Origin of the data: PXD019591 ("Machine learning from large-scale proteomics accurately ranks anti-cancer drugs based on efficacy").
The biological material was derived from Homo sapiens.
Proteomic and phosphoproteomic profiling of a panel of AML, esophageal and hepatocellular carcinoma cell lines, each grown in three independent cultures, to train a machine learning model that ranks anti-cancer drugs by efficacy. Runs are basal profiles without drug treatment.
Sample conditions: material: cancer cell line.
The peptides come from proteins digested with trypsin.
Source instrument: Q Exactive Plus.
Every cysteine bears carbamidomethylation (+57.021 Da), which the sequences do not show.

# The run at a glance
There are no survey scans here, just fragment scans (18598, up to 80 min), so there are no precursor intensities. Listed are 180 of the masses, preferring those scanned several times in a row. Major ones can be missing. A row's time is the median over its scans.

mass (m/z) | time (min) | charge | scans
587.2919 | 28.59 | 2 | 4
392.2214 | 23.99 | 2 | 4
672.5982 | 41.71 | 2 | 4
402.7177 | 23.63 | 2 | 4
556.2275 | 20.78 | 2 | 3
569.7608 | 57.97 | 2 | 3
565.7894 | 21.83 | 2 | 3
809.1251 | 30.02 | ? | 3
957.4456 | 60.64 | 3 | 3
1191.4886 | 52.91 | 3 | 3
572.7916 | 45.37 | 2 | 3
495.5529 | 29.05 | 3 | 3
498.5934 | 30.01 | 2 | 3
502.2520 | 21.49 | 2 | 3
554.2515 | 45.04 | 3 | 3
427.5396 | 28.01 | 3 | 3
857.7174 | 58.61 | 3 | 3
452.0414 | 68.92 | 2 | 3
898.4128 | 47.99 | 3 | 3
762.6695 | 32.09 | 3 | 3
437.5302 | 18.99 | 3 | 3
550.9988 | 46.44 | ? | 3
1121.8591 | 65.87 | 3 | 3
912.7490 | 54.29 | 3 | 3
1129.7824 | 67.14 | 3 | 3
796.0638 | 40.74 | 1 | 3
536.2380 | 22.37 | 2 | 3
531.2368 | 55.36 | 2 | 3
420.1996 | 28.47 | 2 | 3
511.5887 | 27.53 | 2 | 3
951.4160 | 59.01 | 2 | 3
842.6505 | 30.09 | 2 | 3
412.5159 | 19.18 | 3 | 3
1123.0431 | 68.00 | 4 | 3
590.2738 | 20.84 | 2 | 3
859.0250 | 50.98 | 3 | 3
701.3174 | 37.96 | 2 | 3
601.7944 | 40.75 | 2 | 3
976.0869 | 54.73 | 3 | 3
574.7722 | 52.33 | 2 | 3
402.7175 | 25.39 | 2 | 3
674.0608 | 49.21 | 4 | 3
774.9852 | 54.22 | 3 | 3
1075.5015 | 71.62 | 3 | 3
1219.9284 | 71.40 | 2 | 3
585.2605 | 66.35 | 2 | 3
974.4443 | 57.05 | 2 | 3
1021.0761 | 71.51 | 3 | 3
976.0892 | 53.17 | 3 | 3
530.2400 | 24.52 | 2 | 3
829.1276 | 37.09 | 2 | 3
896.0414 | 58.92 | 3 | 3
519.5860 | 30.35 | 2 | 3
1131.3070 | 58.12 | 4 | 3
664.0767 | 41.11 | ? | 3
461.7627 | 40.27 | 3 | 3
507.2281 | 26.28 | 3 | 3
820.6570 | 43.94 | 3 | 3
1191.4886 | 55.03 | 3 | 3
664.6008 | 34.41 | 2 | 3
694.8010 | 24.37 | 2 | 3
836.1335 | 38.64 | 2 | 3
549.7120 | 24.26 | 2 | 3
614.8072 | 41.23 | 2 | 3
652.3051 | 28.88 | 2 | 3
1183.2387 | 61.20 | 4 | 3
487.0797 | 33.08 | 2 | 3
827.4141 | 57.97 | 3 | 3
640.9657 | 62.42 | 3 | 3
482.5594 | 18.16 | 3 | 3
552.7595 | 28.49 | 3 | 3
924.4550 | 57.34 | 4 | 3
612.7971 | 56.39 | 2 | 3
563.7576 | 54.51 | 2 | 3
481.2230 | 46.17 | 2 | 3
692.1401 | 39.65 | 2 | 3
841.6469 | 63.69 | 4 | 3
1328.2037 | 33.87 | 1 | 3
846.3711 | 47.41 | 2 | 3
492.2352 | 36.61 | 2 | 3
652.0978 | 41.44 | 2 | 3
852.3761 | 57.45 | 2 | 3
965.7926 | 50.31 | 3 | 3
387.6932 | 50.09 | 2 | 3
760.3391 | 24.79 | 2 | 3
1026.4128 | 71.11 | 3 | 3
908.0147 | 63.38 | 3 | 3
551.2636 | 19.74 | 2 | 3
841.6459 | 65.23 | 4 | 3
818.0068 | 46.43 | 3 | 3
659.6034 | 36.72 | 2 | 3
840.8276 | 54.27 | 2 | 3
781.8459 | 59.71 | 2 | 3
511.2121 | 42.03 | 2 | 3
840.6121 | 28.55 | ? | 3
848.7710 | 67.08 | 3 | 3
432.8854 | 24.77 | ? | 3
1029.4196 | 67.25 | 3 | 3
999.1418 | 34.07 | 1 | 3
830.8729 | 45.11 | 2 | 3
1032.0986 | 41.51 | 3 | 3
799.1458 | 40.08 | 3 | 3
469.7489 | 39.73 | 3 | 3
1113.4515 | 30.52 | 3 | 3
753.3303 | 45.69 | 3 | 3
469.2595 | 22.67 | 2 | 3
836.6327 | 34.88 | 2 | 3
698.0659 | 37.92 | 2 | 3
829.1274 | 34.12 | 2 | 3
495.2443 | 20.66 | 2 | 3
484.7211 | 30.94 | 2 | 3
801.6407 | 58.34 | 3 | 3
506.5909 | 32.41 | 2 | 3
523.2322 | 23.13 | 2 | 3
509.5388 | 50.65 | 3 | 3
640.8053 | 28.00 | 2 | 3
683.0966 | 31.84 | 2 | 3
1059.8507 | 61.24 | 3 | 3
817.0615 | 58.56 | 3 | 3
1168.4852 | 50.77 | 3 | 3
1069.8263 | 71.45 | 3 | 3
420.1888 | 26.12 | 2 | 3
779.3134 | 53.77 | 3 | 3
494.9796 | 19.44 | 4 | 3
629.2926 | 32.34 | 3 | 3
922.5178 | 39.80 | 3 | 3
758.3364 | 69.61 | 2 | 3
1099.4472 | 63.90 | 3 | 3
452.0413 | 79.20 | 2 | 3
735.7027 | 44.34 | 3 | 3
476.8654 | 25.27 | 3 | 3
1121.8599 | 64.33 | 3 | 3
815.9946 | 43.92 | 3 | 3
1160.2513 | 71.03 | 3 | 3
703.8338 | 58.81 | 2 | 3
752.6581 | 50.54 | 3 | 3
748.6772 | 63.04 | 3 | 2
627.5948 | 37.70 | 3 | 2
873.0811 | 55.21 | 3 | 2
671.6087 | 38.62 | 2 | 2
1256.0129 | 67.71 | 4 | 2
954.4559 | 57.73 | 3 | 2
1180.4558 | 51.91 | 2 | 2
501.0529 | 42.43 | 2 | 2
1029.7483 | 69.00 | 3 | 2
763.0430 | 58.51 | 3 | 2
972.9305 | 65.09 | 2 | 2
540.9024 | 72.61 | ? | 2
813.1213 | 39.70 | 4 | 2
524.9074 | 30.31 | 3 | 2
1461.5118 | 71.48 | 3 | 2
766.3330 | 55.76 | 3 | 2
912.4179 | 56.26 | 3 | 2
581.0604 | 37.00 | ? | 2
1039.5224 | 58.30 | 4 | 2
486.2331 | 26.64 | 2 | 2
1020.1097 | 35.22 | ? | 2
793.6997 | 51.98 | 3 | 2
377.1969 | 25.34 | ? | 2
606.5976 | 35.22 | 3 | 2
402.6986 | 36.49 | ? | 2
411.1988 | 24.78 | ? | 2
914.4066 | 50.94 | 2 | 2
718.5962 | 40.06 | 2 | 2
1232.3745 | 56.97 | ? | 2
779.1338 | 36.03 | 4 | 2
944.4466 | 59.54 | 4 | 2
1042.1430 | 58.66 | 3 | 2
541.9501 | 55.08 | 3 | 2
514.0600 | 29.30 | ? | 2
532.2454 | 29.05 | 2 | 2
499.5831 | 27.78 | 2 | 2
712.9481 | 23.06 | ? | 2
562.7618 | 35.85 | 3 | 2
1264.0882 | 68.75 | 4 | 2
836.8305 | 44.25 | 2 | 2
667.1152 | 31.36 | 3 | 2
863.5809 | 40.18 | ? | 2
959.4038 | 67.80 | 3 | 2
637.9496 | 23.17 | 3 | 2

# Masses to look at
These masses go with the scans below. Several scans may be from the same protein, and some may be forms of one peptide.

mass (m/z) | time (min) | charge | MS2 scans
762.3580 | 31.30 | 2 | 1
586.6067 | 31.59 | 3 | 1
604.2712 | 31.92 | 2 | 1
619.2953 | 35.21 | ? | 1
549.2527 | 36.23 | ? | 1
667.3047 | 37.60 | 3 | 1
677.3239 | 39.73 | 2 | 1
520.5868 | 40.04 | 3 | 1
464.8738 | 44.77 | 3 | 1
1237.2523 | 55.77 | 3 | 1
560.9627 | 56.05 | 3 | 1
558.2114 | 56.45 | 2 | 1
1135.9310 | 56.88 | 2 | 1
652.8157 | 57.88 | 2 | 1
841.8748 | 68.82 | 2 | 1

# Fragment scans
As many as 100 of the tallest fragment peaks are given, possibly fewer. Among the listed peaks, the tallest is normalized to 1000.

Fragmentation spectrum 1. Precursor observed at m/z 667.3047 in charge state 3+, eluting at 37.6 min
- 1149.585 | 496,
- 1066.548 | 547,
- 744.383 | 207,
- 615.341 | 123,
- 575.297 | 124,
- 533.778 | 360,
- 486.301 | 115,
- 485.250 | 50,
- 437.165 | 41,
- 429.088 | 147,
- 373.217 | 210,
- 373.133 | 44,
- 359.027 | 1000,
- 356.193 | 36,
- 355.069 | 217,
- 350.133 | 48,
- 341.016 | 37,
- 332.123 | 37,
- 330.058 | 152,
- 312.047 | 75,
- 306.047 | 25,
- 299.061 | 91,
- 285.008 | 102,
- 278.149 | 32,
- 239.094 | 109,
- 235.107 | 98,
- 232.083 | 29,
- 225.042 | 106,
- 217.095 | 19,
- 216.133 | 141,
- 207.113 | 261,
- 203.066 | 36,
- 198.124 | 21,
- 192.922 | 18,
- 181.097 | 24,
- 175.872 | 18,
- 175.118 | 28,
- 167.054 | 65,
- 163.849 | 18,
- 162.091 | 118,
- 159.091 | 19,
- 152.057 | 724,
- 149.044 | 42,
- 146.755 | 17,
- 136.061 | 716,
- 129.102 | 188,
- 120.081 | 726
Best hit: FSDSTSKT(ph)PPQEELPTR, probability 95%
Source protein: DNA endonuclease RBBP8 (RBBP8, Q99708)
Annotation: 120.081 = imm(F); 1066.548 = y9; 1149.585 = y10-H3PO4; 533.778 = y9++; 207.113 = a2; 373.217 = y3; 744.383 = y6; 216.133 = internal-SK; 575.297 = y10-H3PO4++; 615.341 = y5; 486.301 = y4; 235.107 = b2; 485.250 = y8++; 350.133 = b3; 437.165 = b4; 332.123 = b3-H2O; 203.066 = internal-SD; 356.193 = y3-NH3; 175.118 = y1; 198.124 = internal-SK-H2O; 217.095 = b2-H2O

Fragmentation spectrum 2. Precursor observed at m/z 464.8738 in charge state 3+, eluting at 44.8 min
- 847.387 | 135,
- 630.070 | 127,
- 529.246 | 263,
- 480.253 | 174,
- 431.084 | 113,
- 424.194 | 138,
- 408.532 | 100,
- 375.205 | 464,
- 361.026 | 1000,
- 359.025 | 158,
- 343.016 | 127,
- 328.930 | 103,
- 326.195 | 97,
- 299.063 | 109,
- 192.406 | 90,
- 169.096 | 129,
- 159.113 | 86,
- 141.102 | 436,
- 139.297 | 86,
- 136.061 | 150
Best hit: APPS(ph)LPHS(ph)ASLR, probability 30% or APPS(ph)LPHSAS(ph)LR, probability 30%
The peaks do not settle the modification site.
Source protein: Ras GTPase-activating protein nGAP (RASAL2, Q9UJF2), if the peptide is right
Annotation under the best match: 375.205 = y7-H3PO4++; 141.102 = a2; 424.194 = y7++; 847.387 = y7; 169.096 = b2

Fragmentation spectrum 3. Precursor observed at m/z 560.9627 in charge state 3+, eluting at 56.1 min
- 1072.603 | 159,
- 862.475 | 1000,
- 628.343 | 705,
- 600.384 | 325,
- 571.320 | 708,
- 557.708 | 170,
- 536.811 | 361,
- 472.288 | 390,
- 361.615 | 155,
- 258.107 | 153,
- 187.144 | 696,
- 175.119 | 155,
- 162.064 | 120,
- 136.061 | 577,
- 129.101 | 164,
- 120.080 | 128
Best hit: LTLNS(ph)PIFDKPLSR, probability 99%
Source protein: Cyclin-dependent kinase 16 (CDK16, Q00536)
Annotation: 862.475 = y7; 571.320 = y10-H3PO4++; 628.343 = y11-H3PO4++; 187.144 = a2; 472.288 = y4; 536.811 = y9++; 600.384 = y5; 1072.603 = y9; 175.119 = y1; 120.080 = imm(F)

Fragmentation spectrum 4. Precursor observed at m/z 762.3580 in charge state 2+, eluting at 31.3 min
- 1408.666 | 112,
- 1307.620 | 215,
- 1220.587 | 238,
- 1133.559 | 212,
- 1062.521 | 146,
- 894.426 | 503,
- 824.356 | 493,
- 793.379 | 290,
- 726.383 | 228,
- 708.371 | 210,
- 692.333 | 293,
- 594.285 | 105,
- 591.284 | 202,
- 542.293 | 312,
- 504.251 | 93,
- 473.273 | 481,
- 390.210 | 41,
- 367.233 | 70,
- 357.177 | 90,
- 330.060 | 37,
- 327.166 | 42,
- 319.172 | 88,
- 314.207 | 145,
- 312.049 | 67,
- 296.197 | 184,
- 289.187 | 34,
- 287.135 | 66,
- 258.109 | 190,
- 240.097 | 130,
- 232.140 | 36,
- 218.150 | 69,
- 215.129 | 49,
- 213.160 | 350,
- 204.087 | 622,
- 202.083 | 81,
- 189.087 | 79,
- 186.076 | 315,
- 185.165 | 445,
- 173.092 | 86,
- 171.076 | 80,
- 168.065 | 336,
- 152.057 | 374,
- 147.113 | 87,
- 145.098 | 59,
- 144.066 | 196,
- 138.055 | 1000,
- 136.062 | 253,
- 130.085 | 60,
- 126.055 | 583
Best hit: VLTANSNPSS(ph)PSAAK, probability 95%
Source protein: MRG/MORF4L-binding protein (MRGBP, Q9NV56)
Annotation: 824.356 = y8; 473.273 = y5; 185.165 = a2; 213.160 = b2; 542.293 = y6-H3PO4; 726.383 = y8-H3PO4; 296.197 = b3-H2O; 314.207 = b3; 147.113 = y1; 367.233 = b4-H2O; 218.150 = y2; 287.135 = internal-TAN; 130.085 = y1-NH3; 327.166 = internal-PSAA; 289.187 = y3

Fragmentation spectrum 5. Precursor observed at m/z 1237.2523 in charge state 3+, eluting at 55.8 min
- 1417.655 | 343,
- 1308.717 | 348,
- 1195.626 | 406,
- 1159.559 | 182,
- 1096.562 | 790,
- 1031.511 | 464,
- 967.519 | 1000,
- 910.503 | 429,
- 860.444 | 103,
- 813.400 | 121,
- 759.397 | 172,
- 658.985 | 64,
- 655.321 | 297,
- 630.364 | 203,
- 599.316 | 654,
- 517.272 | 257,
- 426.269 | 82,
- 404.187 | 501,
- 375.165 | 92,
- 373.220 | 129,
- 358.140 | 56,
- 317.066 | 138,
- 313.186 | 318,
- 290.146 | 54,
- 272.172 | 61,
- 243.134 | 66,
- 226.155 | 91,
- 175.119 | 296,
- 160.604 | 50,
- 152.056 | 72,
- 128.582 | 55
Best hit: SCLS(ph)PKPPQGQEQQGQEDEVVLVEGPTLPETPR, probability 65% or S(ph)CLSPKPPQGQEQQGQEDEVVLVEGPTLPETPR, probability 20%
The peaks do not settle the modification site.
Source protein: NFATC2-interacting protein (NFATC2IP, Q8NCF5)
Annotation under the best match: 967.519 = y9; 1096.562 = y10; 599.316 = y5; 910.503 = y8; 1195.626 = y11; 1308.717 = y12; 655.321 = b6-H3PO4; 175.119 = y1; 373.220 = y3; 226.155 = internal-PK; 272.172 = y2

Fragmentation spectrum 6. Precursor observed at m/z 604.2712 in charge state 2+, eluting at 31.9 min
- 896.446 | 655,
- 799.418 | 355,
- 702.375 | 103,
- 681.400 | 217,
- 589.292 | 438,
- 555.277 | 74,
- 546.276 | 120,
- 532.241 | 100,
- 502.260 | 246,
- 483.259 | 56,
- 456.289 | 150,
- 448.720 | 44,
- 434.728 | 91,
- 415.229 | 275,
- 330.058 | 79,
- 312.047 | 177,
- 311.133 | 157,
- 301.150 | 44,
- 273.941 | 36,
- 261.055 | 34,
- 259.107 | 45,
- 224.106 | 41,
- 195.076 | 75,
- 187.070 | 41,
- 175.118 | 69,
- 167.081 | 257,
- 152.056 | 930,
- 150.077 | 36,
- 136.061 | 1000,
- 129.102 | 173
Best hit: SGPS(ph)PLSSPNGK, probability 99%
Source protein: Ankyrin repeat domain-containing protein 17 (ANKRD17, O75179)
Annotation: 589.292 = y6; 415.229 = y4; 502.260 = y5; 129.102 = y1-H2O; 311.133 = b4-H3PO4; 702.375 = y7; 532.241 = y10++; 434.728 = y9-H3PO4++; 555.277 = precursor-H3PO4++; 483.259 = y10-H3PO4++; 301.150 = y3-NH3

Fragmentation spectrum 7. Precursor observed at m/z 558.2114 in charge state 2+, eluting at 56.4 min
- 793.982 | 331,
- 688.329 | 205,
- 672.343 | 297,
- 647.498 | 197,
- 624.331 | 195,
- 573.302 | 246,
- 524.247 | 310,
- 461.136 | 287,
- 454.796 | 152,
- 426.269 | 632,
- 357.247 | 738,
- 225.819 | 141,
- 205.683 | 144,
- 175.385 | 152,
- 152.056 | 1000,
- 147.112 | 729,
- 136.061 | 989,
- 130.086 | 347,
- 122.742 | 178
Best hit: (pyro)-QSM(ox)DMS(ph)PIK, probability 70% or (pyro)-QSMDM(ox)S(ph)PIK, probability 30%
The peaks do not settle the modification site.
Source protein: ATP-dependent RNA helicase DHX8 (DHX8, Q14562)
Annotation under the best match: 357.247 = y3; 147.112 = y1; 426.269 = y4-H3PO4; 130.086 = y1-NH3; 524.247 = y4; 672.343 = y6-H3PO4; 461.136 = b4

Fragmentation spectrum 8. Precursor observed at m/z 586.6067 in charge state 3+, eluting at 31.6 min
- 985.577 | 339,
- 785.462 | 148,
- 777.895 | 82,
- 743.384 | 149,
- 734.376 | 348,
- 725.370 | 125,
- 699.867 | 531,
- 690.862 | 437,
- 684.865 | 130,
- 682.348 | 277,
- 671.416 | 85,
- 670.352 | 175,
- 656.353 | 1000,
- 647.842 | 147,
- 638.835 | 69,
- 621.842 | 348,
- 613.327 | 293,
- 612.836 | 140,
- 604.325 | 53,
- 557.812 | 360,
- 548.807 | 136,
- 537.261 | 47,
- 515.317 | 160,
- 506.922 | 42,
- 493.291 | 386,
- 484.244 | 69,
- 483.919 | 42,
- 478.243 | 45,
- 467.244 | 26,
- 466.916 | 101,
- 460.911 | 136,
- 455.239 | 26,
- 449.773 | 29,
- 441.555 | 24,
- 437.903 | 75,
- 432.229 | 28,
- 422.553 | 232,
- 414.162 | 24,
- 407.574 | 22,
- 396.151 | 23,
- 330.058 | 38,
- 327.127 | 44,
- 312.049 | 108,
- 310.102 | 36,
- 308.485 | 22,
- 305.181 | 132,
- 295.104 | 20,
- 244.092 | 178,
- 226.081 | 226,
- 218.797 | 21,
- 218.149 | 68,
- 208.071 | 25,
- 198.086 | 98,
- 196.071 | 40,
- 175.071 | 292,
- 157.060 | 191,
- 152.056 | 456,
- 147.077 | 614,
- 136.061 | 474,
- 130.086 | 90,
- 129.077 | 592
Best hit: SSSSS(ph)QESLNRPLSAK, probability 95%
Source protein: CLIP-associating protein 1 (CLASP1, Q7Z460)
Annotation: 656.353 = y12-H3PO4++; 147.077 = a2; 699.867 = y13-H3PO4++; 493.291 = y9++; 557.812 = y10++; 621.842 = y11++; 985.577 = y9; 613.327 = y11-NH3++; 175.071 = b2; 157.060 = b2-H2O; 244.092 = b3-H2O; 515.317 = y5; 743.384 = y14-H3PO4++; 785.462 = y7; 612.836 = y11-H2O++; 548.807 = y10-H2O++; 305.181 = y3; 130.086 = y1-NH3; 671.416 = y6; 218.149 = y2; 449.773 = y8++

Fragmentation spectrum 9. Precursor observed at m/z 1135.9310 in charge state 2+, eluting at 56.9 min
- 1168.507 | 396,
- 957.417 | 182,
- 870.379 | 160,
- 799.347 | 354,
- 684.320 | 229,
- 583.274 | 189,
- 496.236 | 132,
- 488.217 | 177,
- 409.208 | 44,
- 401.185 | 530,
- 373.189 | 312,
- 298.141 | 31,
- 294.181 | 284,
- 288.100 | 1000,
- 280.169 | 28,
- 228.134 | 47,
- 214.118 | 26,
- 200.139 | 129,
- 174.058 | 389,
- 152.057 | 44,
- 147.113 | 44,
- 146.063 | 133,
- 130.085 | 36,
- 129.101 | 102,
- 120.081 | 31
Best hit: (ac)-MNISGSSCGS(ph)PNSADTSSDFK, probability 55% or (ac)-MNISGS(ph)SCGSPNSADTSSDFK, probability 20% or (ac)-MNISGSS(ph)CGSPNSADTSSDFK, probability 20%
The peaks do not settle the modification site.
Source protein: DNA endonuclease RBBP8 (RBBP8, Q99708)
Annotation under the best match: 288.100 = b2; 401.185 = b3; 1168.507 = y11; 174.058 = b1; 799.347 = y7; 373.189 = a3; 294.181 = y2; 684.320 = y6; 583.274 = y5; 957.417 = y9; 488.217 = b4; 870.379 = y8; 146.063 = a1; 496.236 = y4; 200.139 = internal-NI-CO; 129.101 = y1-H2O; 228.134 = internal-NI; 409.208 = y3; 147.113 = y1; 130.085 = y1-NH3; 120.081 = imm(F)

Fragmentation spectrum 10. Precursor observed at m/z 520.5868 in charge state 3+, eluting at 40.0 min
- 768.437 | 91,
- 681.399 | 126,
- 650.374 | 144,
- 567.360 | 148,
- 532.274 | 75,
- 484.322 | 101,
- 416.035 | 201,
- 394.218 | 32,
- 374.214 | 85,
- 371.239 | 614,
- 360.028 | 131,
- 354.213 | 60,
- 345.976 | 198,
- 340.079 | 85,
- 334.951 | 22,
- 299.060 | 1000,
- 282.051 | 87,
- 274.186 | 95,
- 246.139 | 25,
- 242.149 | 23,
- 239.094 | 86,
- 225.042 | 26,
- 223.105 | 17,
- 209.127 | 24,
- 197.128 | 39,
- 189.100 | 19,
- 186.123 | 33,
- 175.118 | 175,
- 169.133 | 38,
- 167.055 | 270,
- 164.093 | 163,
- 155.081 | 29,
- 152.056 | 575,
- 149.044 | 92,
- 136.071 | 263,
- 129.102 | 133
Best hit: KLSDSYSNT(ph)LPVR, probability 80%
Source protein: BAR/IMD domain-containing adapter protein 2 (BAIAP2, Q9UQB8), if the peptide is right
Annotation: 371.239 = y3; 175.118 = y1; 567.360 = y5-H3PO4; 681.399 = y6-H3PO4; 484.322 = y4; 274.186 = y2; 768.437 = y7-H3PO4; 354.213 = y3-NH3; 186.123 = y3++

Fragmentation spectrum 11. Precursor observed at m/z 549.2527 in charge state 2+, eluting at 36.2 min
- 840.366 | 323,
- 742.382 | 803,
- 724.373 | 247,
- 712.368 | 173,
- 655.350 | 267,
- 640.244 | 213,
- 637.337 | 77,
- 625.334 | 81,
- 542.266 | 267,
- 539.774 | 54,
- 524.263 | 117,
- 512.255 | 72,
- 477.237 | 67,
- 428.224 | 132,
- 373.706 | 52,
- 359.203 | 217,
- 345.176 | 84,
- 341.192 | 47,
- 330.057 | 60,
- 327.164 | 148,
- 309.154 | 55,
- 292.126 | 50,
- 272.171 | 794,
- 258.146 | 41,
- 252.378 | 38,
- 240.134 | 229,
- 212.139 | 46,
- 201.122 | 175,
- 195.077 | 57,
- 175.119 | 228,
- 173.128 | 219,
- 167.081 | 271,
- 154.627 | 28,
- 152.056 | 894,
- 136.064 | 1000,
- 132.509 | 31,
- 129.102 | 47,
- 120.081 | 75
Best hit: GSISLNSS(ph)PR, probability 90% or GSISLNS(ph)SPR, probability 10%
The peaks do not settle the modification site.
Source protein: Mitogen-activated protein kinase kinase kinase 20 (MAP3K20, Q9NYL2)
Annotation under the best match: 742.382 = y7-H3PO4; 272.171 = y2; 840.366 = y7; 542.266 = y5-H3PO4; 655.350 = y6-H3PO4; 240.134 = b3-H2O; 175.119 = y1; 173.128 = internal-SI-CO; 640.244 = y5; 201.122 = internal-SI; 327.164 = b4-H2O; 428.224 = y4-H3PO4; 345.176 = b4; 341.192 = y3-H3PO4; 258.146 = b3

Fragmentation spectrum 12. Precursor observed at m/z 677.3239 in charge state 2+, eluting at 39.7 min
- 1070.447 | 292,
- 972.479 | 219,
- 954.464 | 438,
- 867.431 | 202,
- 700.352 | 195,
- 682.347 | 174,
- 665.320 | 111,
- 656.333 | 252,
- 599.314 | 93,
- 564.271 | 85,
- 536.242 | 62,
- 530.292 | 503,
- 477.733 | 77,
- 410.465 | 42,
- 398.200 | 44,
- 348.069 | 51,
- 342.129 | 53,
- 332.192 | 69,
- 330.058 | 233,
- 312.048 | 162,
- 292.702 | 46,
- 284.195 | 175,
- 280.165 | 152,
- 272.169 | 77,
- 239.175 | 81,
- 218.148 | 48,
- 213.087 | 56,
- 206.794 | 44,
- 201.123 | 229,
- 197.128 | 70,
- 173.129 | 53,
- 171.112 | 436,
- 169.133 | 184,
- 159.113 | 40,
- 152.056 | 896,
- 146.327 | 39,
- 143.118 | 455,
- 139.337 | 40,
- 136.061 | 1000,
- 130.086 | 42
Best hit: GLLSGQTS(ph)PTNAK, probability 95%
Source protein: BLOC-1-related complex subunit 5 (BORCS5, Q969J3)
Annotation: 530.292 = y5; 143.118 = a2; 171.112 = b2; 1070.447 = y10; 201.123 = y2-NH3; 972.479 = y10-H3PO4; 700.352 = y7-H3PO4; 284.195 = b3; 599.314 = y6-H3PO4; 332.192 = y3; 218.148 = y2; 130.086 = y1-NH3

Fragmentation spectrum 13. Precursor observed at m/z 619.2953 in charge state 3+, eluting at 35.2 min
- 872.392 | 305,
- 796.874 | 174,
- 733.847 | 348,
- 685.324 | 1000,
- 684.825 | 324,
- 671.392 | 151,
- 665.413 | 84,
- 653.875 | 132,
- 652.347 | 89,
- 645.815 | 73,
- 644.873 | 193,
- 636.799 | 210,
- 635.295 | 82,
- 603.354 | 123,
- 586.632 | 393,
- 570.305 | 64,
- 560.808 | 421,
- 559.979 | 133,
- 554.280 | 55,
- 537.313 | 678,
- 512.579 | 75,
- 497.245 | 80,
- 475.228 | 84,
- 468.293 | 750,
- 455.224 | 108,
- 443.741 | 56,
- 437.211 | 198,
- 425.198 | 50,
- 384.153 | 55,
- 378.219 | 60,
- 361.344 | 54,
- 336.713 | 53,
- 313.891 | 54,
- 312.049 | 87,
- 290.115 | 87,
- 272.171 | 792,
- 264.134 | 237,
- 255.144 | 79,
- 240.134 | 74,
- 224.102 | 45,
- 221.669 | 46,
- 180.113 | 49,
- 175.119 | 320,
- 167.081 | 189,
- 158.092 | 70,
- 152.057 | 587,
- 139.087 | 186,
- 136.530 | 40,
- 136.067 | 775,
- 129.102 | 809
Best hit: GGEKT(ph)PVSGSLKS(ph)PVPR, probability 90%
Source protein: THO complex subunit 2 (THOC2, Q8NI27)
Annotation: 272.171 = y2; 468.293 = y4; 537.313 = y5-H3PO4; 586.632 = precursor-H3PO4+++; 733.847 = y13-H2O++; 175.119 = y1; 603.354 = y12-H3PO4++; 455.224 = b5-H3PO4; 652.347 = y12++; 665.413 = y6-H3PO4; 635.295 = y5; 255.144 = y2-NH3; 645.815 = b13-H3PO4++; 158.092 = y1-NH3; 554.280 = y10++

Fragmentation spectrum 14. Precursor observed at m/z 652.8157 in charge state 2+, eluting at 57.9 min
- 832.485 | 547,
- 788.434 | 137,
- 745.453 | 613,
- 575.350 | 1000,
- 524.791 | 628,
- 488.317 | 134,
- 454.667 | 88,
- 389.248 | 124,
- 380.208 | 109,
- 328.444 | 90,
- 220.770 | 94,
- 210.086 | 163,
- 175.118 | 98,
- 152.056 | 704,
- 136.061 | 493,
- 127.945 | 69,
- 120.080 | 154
Best hit: ASS(ph)FSGISVLTR, probability 80% or AS(ph)SFSGISVLTR, probability 20%
The peaks do not settle the modification site.
Source protein: R3H domain-containing protein 1 (R3HDM1, Q15032)
Annotation under the best match: 575.350 = y5; 524.791 = y10-H3PO4++; 745.453 = y7; 832.485 = y8; 120.080 = imm(F); 488.317 = y4; 389.248 = y3; 175.118 = y1

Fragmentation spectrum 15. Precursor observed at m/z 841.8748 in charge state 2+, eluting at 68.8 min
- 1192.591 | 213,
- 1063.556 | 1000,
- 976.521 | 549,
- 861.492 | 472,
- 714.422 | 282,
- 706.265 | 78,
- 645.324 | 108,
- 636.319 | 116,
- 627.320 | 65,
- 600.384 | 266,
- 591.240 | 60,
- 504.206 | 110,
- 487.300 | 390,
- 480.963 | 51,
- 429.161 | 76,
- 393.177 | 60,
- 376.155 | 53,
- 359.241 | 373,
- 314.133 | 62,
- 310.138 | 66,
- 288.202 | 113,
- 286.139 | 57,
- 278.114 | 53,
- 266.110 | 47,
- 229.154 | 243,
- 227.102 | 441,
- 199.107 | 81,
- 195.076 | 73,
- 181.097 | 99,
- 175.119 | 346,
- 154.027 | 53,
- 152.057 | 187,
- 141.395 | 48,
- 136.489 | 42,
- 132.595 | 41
Best hit: (pyro)-QTT(ph)PESDFNLQALR, probability 65% or (pyro)-QT(ph)TPESDFNLQALR, probability 30%
The peaks do not settle the modification site.
Source protein: HAUS augmin-like complex subunit 6 (HAUS6, Q7Z4H7)
Annotation under the best match: 1063.556 = y9; 976.521 = y8; 861.492 = y7; 227.102 = internal-PE; 487.300 = y4; 359.241 = y3; 175.119 = y1; 714.422 = y6; 600.384 = y5; 1192.591 = y10; 636.319 = y11-H2O++; 288.202 = y2; 645.324 = y11++; 199.107 = internal-PE-CO; 429.161 = internal-PESD; 195.076 = b2-H2O; 314.133 = internal-PES; 393.177 = b4-H3PO4

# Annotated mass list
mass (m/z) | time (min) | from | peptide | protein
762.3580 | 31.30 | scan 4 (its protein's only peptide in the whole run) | VLTANSNPSS(ph)PSAAK | MRGBP (rests on one peptide)
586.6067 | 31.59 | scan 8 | SSSSS(ph)QESLNRPLSAK | CLASP1
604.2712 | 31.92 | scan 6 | SGPS(ph)PLSSPNGK | ANKRD17
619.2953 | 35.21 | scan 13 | GGEKT(ph)PVSGSLKS(ph)PVPR | THOC2
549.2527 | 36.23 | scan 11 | GSISLNSS(ph)PR (site uncertain) | MAP3K20
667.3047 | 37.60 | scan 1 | FSDSTSKT(ph)PPQEELPTR | RBBP8
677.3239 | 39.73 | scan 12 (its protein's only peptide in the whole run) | GLLSGQTS(ph)PTNAK | BORCS5 (rests on one peptide)
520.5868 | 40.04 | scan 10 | KLSDSYSNT(ph)LPVR (uncertain) | BAIAP2, if the peptide is right
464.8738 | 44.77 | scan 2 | APPS(ph)LPHS(ph)ASLR (only a guess) | RASAL2, if the peptide is right
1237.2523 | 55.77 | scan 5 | SCLS(ph)PKPPQGQEQQGQEDEVVLVEGPTLPETPR (site uncertain) | NFATC2IP
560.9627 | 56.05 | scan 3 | LTLNS(ph)PIFDKPLSR | CDK16
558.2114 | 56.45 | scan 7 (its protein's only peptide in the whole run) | (pyro)-QSM(ox)DMS(ph)PIK (site uncertain) | DHX8 (rests on one peptide)
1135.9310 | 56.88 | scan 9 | (ac)-MNISGSSCGS(ph)PNSADTSSDFK (site uncertain) | RBBP8
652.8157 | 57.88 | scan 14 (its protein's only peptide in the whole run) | ASS(ph)FSGISVLTR (site uncertain) | R3HDM1 (rests on one peptide)
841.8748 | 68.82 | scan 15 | (pyro)-QTT(ph)PESDFNLQALR (site uncertain) | HAUS6

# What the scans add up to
- Scans 1 and 9: 2 peptides of DNA endonuclease RBBP8 (RBBP8, Q99708). These scans cover residues 1-21 and 308-324 of its 897 residues.